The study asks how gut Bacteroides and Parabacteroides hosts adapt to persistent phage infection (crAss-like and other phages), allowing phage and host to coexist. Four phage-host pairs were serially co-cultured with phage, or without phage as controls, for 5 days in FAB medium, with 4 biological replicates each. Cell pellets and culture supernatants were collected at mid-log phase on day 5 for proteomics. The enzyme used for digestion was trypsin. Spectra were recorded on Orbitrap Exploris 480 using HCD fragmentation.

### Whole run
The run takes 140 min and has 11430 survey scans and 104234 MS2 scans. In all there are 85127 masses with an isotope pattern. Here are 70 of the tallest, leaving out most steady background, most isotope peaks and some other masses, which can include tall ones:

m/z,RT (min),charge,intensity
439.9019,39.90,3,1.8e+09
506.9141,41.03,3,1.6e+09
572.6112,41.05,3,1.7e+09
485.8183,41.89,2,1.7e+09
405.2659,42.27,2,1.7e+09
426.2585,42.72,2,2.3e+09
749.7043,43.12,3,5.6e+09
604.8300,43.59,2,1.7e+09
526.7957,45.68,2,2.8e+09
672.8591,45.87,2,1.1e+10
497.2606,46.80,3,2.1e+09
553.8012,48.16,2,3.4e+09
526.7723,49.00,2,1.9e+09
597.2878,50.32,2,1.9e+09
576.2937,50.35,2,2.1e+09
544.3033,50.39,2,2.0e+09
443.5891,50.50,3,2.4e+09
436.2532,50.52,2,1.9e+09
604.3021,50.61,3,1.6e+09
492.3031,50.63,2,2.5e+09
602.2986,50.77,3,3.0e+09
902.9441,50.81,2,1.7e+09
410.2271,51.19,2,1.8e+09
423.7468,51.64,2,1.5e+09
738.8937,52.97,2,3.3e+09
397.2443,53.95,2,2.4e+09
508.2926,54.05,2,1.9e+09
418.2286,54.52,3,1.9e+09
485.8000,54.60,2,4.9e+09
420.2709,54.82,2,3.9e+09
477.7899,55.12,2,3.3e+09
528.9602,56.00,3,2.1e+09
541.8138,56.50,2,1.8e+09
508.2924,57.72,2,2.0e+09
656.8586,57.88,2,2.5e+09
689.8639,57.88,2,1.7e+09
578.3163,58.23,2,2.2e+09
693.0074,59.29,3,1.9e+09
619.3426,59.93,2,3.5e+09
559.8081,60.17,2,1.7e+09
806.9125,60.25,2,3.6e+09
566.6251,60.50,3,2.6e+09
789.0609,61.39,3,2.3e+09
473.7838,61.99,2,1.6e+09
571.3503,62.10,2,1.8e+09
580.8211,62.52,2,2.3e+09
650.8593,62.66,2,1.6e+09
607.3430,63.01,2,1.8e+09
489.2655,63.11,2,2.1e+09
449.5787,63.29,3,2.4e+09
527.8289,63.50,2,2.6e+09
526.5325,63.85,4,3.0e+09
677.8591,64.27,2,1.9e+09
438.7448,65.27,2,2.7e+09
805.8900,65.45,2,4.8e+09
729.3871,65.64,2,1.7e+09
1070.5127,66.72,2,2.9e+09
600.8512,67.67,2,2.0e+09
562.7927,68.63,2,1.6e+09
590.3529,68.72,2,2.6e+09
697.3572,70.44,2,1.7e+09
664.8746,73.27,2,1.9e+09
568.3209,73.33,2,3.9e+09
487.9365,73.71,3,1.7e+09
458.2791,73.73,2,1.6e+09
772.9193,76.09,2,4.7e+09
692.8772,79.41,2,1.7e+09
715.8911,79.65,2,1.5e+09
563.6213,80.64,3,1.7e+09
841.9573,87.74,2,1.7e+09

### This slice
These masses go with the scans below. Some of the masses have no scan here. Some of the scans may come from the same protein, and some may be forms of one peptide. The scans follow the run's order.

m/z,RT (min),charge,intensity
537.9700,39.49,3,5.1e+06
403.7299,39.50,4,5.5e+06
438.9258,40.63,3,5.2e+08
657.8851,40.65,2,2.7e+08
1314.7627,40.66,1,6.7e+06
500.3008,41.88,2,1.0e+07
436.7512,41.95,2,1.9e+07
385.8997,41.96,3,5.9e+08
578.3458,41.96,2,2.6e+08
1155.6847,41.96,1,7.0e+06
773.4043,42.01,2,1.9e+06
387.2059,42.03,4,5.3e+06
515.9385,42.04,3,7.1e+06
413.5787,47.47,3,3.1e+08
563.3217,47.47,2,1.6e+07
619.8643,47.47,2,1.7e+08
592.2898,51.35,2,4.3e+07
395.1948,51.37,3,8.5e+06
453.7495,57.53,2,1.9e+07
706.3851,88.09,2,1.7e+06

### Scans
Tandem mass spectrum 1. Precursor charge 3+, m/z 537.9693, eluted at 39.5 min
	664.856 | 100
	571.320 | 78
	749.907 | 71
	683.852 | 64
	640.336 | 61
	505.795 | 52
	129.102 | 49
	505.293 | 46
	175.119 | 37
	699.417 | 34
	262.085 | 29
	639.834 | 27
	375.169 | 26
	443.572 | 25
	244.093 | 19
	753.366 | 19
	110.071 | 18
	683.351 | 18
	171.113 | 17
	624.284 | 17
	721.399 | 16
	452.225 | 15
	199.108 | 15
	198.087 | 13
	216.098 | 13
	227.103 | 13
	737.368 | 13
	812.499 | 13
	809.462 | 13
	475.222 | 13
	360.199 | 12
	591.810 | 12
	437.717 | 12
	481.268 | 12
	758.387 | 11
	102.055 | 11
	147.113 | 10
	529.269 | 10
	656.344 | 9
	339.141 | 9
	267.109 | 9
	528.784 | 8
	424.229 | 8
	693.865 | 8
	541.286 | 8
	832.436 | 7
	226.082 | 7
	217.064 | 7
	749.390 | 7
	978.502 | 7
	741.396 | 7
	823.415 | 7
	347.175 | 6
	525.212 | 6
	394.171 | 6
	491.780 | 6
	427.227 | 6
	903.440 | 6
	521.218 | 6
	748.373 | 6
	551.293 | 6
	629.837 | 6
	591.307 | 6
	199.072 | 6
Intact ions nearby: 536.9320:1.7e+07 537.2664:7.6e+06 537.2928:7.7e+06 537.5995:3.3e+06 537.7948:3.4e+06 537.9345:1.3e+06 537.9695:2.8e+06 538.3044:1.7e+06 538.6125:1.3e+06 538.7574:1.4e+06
Sequence: IGLPVRGQSTKN(deam)NAR, confident
Marked peaks: b2 (171.113), y1 (175.119), y3 (360.199), y12^3 (443.572), y4 (475.222), y13^3 (481.268), b10^2 (505.293), b10^2+i (505.795), y12-NH3^2 (656.344), y12^2 (664.856), y13^2 (721.399), y14-NH3^2 (741.396), y14^2 (749.907)

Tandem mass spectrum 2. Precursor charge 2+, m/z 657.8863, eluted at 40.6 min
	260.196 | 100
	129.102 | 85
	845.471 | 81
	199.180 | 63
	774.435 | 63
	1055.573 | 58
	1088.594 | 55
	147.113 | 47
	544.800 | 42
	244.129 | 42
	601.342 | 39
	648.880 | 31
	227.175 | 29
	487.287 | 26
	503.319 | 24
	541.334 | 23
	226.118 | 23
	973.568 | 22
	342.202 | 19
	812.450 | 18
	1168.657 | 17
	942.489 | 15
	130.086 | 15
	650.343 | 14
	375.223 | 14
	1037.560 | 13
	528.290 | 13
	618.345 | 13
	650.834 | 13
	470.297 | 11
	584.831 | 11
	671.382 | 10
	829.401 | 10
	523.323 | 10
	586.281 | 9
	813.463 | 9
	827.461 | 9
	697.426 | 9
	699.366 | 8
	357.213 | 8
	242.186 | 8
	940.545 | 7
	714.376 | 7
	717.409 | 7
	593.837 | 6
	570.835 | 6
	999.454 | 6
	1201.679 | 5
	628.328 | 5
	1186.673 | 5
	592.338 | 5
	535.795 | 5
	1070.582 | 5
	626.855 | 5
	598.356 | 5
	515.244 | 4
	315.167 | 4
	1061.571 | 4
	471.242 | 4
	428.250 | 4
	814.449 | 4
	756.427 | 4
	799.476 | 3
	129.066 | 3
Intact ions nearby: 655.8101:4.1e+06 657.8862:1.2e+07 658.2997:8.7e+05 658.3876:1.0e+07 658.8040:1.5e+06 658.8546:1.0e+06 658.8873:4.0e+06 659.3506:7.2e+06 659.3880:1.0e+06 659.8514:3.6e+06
Sequence: ILDKAGVDKDLK, confident
Marked peaks: int(AG) (129.066), y1-H2O (129.102), y1-NH3 (130.086), y1 (147.113), a2 (199.180), b2 (227.175), y2-H2O (242.186), int(DK) (244.129), y2 (260.196), int(DKA) (315.167), b3 (342.202), y3-H2O (357.213), y3 (375.223), int(LDKA) (428.250), b4 (470.297), y9^2 (487.287), y4 (503.319), b5-H2O (523.323), b10^2 (528.290), y10-H2O^2 (535.795), b5 (541.334), y10^2 (544.800), b11^2 (584.831), y11-H2O^2 (592.338), b6 (598.356), y11^2 (601.342), y5 (618.345), precursor-H2O^2 (648.880), b7 (697.426), y6 (717.409), y7-H2O (756.427), y7 (774.435), b8 (812.450), y8-H2O (827.461), y8 (845.471), b9 (940.545), y9 (973.568), b10-H2O (1037.560), b10 (1055.573), y10-H2O (1070.582), y10 (1088.594), b11 (1168.657), y11 (1201.679)

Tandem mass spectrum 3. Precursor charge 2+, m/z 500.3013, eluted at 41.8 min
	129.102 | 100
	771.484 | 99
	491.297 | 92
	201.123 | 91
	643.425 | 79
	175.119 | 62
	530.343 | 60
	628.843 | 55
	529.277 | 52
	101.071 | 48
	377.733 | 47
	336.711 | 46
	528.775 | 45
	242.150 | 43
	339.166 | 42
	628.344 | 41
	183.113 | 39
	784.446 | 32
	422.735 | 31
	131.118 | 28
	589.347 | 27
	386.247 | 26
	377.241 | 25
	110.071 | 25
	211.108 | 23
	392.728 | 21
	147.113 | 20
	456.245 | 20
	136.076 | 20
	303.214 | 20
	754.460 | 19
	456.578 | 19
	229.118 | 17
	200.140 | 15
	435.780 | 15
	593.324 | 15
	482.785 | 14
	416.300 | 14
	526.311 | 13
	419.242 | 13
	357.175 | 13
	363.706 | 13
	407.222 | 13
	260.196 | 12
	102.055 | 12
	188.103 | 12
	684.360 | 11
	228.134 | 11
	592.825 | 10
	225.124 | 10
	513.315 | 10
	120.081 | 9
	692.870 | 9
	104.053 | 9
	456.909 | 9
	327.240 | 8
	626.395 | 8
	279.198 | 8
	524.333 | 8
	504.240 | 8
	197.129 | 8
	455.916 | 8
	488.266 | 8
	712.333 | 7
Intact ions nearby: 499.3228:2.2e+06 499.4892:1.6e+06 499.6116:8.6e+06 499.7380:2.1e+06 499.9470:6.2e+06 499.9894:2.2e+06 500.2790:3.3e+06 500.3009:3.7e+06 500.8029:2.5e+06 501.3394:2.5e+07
Sequence: EVQLNIKR, confident
Marked peaks: Q immonium (101.071), a1 (102.055), y1 (175.119), int(VQ-CO) (200.140), a2 (201.123), b2-H2O (211.108), int(VQ) (228.134), b2 (229.118), int(QL) (242.150), y2 (303.214), b3-H2O (339.166), b3 (357.175), y6-NH3^2 (377.733), y6^2 (386.247), y3 (416.300), y7^2 (435.780), precursor-H2O^2 (491.297), y4-NH3 (513.315), y4 (530.343), y5-NH3 (626.395), y5 (643.425), y6-NH3 (754.460), y6 (771.484)

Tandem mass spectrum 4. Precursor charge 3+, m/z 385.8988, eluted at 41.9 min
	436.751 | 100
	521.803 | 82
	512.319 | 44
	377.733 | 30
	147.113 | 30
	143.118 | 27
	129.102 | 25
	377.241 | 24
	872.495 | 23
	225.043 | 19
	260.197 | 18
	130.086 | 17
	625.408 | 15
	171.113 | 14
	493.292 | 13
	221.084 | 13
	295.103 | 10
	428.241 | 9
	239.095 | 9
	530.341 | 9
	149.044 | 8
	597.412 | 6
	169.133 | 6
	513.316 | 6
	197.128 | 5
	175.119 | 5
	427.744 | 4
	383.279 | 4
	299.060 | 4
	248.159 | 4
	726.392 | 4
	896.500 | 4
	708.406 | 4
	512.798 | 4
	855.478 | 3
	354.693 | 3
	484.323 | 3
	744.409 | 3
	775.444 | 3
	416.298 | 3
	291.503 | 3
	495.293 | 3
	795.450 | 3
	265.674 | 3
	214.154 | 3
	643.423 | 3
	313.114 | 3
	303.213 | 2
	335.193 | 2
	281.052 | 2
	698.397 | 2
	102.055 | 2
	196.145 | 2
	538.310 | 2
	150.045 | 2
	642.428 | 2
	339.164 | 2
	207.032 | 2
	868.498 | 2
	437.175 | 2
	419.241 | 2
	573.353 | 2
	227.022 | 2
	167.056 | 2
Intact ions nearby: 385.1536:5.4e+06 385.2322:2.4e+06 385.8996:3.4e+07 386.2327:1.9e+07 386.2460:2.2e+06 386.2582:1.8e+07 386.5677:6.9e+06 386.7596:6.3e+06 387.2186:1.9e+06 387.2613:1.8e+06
Against scan 1, the neutral mass is about 456.21 Da lighter. Shared peaks include scan 1's b2. Moved by the same mass, divided by the ion's charge: scan 1's y12^2 to 436.751 (y8^2 here), y12^3 to 291.503 (y8^3 here), y13^2 to 493.292 (y9^2 here), y14^2 to 521.803 (y10^2 here).
Sequence: IGLPVRGQSTK, confident
Marked peaks: y1-H2O (129.102), y1-NH3 (130.086), a2 (143.118), y1 (147.113), int(PV-CO) (169.133), b2 (171.113), int(PV) (197.128), y2 (248.159), y8^3 (291.503), y3 (335.193), y8-H2O^2 (427.744), y8-NH3^2 (428.241), y8^2 (436.751), y9^2 (493.292), y10-H2O^2 (512.798), y10^2 (521.803), int(PVRGQ) (538.310), y7 (775.444), y8 (872.495)

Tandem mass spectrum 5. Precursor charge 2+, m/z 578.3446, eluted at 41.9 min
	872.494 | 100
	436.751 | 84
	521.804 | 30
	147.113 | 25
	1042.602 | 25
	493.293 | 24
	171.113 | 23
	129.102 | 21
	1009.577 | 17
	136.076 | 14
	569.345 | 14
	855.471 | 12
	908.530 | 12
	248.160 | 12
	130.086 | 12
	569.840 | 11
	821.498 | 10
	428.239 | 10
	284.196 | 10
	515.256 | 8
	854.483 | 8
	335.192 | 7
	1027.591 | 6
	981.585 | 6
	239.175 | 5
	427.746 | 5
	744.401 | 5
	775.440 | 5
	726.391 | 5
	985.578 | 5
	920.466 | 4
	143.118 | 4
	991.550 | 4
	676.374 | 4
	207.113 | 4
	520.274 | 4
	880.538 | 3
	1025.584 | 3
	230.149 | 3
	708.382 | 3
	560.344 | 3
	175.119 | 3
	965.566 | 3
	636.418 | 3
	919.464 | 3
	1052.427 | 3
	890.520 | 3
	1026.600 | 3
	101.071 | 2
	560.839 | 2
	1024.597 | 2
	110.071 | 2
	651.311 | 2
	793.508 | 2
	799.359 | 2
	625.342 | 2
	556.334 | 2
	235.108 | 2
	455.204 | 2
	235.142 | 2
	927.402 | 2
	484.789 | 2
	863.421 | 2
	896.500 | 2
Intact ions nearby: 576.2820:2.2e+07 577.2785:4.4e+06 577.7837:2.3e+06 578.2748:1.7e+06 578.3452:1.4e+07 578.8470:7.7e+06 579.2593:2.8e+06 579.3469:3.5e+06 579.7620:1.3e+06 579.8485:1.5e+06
The same neutral mass as scan 4, in a different charge state and at about the same time. The peaks in common include that scan's y1, y2, y3, y7, y8, y8^2, y9^2 and y10^2.
Sequence: IGLPVRGQSTK, confident
Marked peaks: Q immonium (101.071), y1-H2O (129.102), y1-NH3 (130.086), a2 (143.118), y1 (147.113), b2 (171.113), y2-H2O (230.149), y2 (248.160), b3 (284.196), y3 (335.192), y8-H2O^2 (427.746), y8-NH3^2 (428.239), y8^2 (436.751), y9^2 (493.293), y5 (520.274), y10^2 (521.804), precursor-H2O^2 (569.345), int(PVRGQS) (625.342), b6 (636.418), y6 (676.374), y7 (775.440), a8 (793.508), b8 (821.498), y8-H2O (854.483), y8-NH3 (855.471), y8 (872.494), a9 (880.538), b9-H2O (890.520), b9 (908.530), a10 (981.585), y9 (985.578), b10 (1009.577), y10-H2O (1024.597), y10 (1042.602)

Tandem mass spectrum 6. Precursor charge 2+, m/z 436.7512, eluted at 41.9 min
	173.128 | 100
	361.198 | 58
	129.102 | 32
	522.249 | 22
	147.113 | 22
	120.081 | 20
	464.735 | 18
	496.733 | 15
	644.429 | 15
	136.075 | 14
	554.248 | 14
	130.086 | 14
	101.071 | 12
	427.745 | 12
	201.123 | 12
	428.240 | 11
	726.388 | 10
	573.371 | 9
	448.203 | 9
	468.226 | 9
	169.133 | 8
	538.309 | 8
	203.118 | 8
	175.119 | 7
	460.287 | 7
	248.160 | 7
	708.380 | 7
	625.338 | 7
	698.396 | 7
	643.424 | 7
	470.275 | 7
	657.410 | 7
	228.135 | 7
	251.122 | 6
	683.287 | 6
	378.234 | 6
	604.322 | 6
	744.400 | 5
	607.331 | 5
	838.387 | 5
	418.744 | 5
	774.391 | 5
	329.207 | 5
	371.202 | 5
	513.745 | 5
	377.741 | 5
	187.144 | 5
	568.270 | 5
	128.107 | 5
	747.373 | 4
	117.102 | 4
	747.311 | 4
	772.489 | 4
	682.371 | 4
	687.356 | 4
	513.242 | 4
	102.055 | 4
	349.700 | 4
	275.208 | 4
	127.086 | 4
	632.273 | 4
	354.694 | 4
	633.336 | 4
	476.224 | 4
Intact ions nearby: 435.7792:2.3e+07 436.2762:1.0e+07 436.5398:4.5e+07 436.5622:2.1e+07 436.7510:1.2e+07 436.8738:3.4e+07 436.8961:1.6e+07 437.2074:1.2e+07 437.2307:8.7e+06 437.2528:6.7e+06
Sequence: PVRGQSTK, doubtful
Marked peaks: Q immonium (101.071), y1-H2O (129.102), y1-NH3 (130.086), y1 (147.113), a2 (169.133), y2 (248.160), b7-H2O^2 (354.694), precursor-H2O^2 (427.745), precursor-NH3^2 (428.240), b5 (538.309), b6-H2O (607.331), b6 (625.338), a7 (698.396), b7-H2O (708.380), b7 (726.388)

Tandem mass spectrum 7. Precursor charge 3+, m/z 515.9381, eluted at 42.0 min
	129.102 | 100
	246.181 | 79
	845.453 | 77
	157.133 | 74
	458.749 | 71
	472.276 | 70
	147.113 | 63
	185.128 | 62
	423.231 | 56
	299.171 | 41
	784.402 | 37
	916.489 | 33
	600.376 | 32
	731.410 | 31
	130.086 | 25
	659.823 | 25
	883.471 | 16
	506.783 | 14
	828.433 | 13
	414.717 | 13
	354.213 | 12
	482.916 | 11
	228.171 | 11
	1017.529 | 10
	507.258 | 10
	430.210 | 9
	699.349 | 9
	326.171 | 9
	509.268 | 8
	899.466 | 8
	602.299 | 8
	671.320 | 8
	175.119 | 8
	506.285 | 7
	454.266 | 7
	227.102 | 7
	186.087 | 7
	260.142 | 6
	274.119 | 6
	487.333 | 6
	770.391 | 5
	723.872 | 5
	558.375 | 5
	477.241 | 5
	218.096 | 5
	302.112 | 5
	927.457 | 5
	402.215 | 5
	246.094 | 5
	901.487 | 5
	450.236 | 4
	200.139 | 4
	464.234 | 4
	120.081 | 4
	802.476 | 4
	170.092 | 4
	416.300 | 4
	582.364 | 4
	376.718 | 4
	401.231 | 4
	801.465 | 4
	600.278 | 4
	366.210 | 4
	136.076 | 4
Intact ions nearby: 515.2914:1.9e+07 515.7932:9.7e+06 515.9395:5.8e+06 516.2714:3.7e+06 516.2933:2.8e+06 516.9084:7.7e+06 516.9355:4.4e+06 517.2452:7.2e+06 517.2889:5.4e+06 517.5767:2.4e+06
Sequence: VKDWTDDQAAKIR, confident
Marked peaks: y1 (175.119), y3-NH3^2 (200.139), b2 (228.171), b3-NH3 (326.171), y7^2 (401.231), y3 (416.300), y8-NH3^2 (450.236), y8^2 (458.749), y12^3 (482.916), y4 (487.333), y9^2 (509.268), y5 (558.375), y10^2 (602.299), y11^2 (659.823), y12^2 (723.872), y7 (801.465), y8-NH3 (899.466), y8 (916.489), y9 (1017.529)

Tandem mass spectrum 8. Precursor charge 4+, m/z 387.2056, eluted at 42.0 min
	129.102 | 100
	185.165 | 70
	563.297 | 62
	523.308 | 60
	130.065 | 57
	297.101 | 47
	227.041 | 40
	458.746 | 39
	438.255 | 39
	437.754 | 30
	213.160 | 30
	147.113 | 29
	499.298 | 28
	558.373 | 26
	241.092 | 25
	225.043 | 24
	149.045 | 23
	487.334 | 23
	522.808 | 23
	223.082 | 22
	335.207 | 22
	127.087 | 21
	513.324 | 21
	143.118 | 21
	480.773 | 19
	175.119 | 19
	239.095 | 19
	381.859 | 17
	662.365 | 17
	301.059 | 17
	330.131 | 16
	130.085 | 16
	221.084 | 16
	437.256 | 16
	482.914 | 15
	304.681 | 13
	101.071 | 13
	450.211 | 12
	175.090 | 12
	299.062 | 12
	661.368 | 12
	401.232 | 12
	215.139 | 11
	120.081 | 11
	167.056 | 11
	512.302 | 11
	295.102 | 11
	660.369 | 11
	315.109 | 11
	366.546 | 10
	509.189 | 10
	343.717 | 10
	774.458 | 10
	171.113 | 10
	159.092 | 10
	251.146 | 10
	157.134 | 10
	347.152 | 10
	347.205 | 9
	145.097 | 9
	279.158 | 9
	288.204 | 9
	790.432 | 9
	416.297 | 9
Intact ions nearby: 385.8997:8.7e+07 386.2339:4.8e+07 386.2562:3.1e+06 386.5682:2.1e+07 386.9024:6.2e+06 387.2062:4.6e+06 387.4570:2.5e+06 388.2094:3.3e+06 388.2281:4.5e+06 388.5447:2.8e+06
The same neutral mass as scan 7, at another charge and at about the same time. Recurring here: scan 7's y1, y3, y4, y5, y7^2, y8^2 and y12^3.
Sequence: VKDWTDDQAAKIR, fairly confident
Marked peaks: Q immonium (101.071), W immonium (159.092), y1 (175.119), y2 (288.204), y6-NH3^2 (335.207), y6^2 (343.717), y7^2 (401.232), y3 (416.297), y8^2 (458.746), y12^3 (482.914), y4 (487.334), y5 (558.373)

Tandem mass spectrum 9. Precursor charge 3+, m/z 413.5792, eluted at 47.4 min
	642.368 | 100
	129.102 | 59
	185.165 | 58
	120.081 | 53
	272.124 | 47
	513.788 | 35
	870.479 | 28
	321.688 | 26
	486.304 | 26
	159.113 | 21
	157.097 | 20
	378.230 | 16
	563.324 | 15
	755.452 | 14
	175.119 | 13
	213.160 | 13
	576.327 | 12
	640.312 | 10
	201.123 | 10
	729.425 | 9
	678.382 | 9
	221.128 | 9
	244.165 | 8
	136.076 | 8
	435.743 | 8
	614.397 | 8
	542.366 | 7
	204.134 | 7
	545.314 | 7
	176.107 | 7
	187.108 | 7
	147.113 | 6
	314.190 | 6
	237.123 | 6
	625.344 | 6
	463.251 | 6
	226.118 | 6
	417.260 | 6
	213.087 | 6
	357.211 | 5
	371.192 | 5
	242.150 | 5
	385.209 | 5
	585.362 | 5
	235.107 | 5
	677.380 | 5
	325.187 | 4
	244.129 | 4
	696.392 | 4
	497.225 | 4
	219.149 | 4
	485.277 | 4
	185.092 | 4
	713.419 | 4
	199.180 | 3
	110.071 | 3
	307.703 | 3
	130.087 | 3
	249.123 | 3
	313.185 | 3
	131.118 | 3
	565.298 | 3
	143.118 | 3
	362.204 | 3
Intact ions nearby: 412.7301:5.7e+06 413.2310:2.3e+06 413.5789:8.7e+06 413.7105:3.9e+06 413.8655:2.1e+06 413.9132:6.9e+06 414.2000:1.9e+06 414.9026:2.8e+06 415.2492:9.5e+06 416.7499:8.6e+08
Sequence: IVGVDLPQNKR, confident
Marked peaks: int(VG-CO) (129.102), int(VG) (157.097), y1 (175.119), a2 (185.165), b2 (213.160), int(PQ) (226.118), int(GVD) (272.124), y5^2 (321.688), int(VGVD) (371.192), y6^2 (378.230), int(GVDL) (385.209), y3 (417.260), y7^2 (435.743), y8^2 (485.277), y9^2 (513.788), y4 (545.314), y10^2 (563.324), y5-NH3 (625.344), y5 (642.368), y6 (755.452), y7 (870.479)

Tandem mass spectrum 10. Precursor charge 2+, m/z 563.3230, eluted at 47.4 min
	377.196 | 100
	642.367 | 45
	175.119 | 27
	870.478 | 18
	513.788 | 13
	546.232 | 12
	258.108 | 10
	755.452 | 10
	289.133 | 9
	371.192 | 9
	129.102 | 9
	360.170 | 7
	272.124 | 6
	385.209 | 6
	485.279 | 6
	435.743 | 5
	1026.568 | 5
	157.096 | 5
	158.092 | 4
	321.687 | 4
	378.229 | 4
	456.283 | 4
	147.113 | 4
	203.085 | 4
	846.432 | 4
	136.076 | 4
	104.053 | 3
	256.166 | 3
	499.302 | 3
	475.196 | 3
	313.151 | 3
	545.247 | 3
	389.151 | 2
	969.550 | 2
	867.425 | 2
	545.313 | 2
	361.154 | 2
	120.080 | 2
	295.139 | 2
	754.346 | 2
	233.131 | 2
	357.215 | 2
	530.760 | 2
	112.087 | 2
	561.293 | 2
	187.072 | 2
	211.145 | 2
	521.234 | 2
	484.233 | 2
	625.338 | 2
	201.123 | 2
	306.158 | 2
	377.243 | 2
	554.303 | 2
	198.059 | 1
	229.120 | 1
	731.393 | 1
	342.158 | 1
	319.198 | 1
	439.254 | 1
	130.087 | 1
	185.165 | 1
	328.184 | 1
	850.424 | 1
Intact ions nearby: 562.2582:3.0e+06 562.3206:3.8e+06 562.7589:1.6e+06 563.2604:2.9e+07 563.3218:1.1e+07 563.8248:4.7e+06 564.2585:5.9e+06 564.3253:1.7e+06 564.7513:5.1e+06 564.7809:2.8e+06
Compared with scan 9, the neutral mass is about 113.08 Da lighter. The two peak together, so the shorter may have broken off the longer in the ion source. Shared peaks include scan 9's y5, y5^2, y6, y6^2, y7, y7^2, y8^2 and y9^2.
Sequence: VGVDLPQNKR, confident
Marked peaks: R-NH3 immonium (112.087), a2 (129.102), b2 (157.096), y1-NH3 (158.092), y1 (175.119), int(DL-CO) (201.123), int(LP) (211.145), int(DL) (229.120), b3 (256.166), int(GVD) (272.124), y5^2 (321.687), int(VDL) (328.184), b4 (371.192), y6^2 (378.229), int(GVDL) (385.209), y7^2 (435.743), y8^2 (485.279), y9^2 (513.788), y4 (545.313), y5-NH3 (625.338), y5 (642.367), y6 (755.452), y7 (870.478), y8 (969.550), y9 (1026.568)

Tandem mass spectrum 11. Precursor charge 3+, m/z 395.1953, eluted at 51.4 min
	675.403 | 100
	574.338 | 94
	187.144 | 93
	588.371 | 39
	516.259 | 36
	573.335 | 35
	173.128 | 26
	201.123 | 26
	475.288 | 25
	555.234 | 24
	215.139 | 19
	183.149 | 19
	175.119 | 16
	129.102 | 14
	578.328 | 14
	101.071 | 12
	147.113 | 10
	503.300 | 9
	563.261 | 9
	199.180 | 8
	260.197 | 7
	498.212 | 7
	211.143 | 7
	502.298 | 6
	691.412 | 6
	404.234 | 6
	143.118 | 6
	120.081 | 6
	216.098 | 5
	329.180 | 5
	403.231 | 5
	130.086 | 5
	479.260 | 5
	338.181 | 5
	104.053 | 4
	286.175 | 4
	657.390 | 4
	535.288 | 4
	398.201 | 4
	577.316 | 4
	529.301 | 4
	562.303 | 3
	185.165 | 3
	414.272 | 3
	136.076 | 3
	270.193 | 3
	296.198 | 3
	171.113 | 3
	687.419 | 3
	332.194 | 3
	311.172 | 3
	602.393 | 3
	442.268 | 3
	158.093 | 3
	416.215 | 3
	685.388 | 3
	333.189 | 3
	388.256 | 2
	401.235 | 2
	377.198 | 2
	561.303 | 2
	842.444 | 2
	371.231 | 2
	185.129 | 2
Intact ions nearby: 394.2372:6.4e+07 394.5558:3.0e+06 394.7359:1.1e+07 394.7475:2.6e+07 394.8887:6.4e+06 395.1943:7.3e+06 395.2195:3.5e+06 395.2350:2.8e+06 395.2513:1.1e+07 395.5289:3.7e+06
Sequence: RLMDIGC(cam)YR, confident
Marked peaks: M immonium (104.053), Y immonium (136.076), y1-NH3 (158.093), y1 (175.119), b3^2 (201.123), b2 (270.193), y2 (338.181), b3 (401.235), y3 (498.212), b4 (516.259), y4 (555.234)
Probably co-isolated: TIAVLDR (2+, m/z 394.24): b2 (215.139), b3 (286.175), y3 (403.231), y4 (502.298), y5 (573.335)

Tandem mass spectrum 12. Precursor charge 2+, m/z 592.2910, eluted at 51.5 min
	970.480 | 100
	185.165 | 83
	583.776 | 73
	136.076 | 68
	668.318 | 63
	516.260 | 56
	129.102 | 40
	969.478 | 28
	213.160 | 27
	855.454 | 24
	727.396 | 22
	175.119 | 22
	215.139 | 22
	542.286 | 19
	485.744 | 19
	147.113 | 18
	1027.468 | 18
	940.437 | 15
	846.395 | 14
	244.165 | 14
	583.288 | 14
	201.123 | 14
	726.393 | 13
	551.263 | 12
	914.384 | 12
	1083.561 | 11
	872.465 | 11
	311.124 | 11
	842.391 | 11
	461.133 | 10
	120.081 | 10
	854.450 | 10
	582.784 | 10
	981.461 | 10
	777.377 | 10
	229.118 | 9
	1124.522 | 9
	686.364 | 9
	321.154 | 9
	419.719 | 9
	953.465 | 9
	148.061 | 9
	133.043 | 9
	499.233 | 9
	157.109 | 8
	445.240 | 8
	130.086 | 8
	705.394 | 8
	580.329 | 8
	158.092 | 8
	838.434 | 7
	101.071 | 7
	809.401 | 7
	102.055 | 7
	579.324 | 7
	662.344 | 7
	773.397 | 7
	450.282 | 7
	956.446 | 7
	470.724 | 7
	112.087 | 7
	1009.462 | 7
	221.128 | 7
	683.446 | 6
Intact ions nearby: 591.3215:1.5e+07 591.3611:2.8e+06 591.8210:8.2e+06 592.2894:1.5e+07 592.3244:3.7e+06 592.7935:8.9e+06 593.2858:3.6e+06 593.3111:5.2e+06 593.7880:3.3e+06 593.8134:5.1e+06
Sequence: RLMDIGC(cam)YR, confident
Marked peaks: R-NH3 immonium (112.087), C(cam) immonium (133.043), Y immonium (136.076), y1-H2O (157.109), y1-NH3 (158.092), y1 (175.119), y2-NH3 (321.154), b4-NH3 (499.233), b4 (516.260), precursor-H2O^2 (583.288), precursor-NH3^2 (583.776), y5 (668.318), b6 (686.364), b7 (846.395), y7 (914.384), a8 (981.461), b8 (1009.462), y8 (1027.468)
Probably co-isolated: VIDQFEFRK (2+, m/z 591.32): y1 (147.113), b2 (213.160), y3 (450.282), y4 (579.324), y5 (726.393), y6 (854.450), y7 (969.478)

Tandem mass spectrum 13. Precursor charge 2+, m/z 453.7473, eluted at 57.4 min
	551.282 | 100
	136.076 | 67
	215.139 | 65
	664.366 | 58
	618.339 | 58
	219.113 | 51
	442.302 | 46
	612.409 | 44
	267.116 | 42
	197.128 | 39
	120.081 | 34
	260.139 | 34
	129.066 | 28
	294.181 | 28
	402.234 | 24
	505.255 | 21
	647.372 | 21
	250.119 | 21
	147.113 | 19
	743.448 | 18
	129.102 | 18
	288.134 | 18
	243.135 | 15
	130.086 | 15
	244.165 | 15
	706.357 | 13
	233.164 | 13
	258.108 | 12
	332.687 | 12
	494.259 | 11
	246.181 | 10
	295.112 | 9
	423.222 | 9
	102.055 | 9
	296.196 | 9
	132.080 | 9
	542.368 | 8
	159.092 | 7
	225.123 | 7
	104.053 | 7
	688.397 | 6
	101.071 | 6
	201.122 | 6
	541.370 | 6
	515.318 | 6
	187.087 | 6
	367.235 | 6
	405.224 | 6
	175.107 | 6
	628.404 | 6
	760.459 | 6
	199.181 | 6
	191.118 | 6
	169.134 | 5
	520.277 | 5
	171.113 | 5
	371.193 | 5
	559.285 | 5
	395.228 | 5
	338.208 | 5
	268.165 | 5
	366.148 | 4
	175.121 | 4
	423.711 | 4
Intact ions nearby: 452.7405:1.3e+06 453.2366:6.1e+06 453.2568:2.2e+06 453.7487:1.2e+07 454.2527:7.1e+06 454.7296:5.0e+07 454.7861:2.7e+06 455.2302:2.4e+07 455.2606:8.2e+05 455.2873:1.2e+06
Sequence: EIIGAEFK, fairly confident
Marked peaks: a1 (102.055), F immonium (120.081), y1-H2O (129.102), y1-NH3 (130.086), y1 (147.113), a2 (215.139), b2-H2O (225.123), b2 (243.135), int(GAE) (258.108), y2 (294.181), y6^2 (332.687), b3-H2O (338.208), int(IGAE) (371.193), b4-H2O (395.228), y3 (423.222), y4 (494.259), y5 (551.282), y6 (664.366)
Probably co-isolated: YMAVPVVK (2+, m/z 453.76): y2 (246.181), b2 (295.112), b3 (366.148), y4 (442.302), y5 (541.370), y6 (612.409), y7 (743.448)

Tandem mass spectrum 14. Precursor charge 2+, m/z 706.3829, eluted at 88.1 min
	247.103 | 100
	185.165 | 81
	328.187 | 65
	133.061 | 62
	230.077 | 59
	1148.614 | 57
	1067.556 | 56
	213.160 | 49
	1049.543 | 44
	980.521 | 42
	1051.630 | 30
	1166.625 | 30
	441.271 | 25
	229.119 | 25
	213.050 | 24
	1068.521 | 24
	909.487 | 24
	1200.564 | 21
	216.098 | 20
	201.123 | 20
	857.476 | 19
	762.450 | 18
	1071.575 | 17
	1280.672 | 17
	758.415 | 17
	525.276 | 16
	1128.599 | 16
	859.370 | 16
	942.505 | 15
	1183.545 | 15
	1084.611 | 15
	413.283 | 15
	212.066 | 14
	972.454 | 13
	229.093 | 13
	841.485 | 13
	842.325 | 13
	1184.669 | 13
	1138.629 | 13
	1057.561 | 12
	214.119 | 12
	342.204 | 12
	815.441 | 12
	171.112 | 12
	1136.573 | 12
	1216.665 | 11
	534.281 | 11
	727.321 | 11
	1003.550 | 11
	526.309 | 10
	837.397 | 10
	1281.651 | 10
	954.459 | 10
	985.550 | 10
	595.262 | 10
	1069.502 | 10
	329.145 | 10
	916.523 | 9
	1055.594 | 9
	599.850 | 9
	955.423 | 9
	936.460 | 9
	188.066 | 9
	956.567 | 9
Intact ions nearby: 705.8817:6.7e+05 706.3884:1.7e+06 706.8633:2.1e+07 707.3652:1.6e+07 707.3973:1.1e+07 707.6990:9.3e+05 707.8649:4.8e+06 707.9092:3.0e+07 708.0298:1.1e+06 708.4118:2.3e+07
Sequence: GEVALTYIYGIGR, fairly confident
Marked peaks: y8 (942.505), b10-H2O (1049.543), y9 (1055.594), b10 (1067.556)
Probably co-isolated: VLDLIAHM(ox)ASVNN (2+, m/z 706.86): y1 (133.061), b2 (213.160), y2 (247.103), b3 (328.187), b4 (441.271), b7 (762.450), y8 (859.370), b8 (909.487), y9 (972.454), b9 (980.521), b11 (1166.625), y11 (1200.564), b12 (1280.672)

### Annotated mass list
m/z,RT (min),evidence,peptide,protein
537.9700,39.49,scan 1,IGLPVRGQSTKN(deam)NAR,rpsM
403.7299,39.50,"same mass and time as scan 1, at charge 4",IGLPVRGQSTKN(deam)NAR,rpsM
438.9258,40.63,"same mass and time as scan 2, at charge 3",ILDKAGVDKDLK,rpsM
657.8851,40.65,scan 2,ILDKAGVDKDLK,rpsM
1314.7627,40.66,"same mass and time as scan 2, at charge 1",ILDKAGVDKDLK,rpsM
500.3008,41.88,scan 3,EVQLNIKR,rpsM
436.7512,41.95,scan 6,PVRGQSTK (only a guess),"rpsM, if the peptide is right"
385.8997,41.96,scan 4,IGLPVRGQSTK,rpsM
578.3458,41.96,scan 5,IGLPVRGQSTK,rpsM
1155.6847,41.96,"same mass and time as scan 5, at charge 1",IGLPVRGQSTK,rpsM
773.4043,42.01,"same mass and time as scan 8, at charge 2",VKDWTDDQAAKIR,rpsM
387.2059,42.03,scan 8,VKDWTDDQAAKIR,rpsM
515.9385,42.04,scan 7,VKDWTDDQAAKIR,rpsM
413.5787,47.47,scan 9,IVGVDLPQNKR,rpsM
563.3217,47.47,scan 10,VGVDLPQNKR,rpsM
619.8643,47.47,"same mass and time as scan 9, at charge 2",IVGVDLPQNKR,rpsM
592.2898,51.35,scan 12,RLMDIGC(cam)YR,rpsM
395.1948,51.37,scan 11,RLMDIGC(cam)YR,rpsM
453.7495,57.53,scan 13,EIIGAEFK,rpsM
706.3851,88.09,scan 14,GEVALTYIYGIGR,rpsM

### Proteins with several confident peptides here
- Scans 1, 2, 3, 4, 5, 7, 8, 9, 10, 11, 12, 13 and 14: 10 peptides of Small ribosomal subunit protein uS13 (rpsM, A0A139L2R9, Bacteroides intestinalis). These scans cover residues 5-28, 34-66, 74-89 and 95-109 of its 126 residues. Scan 6 may belong here too.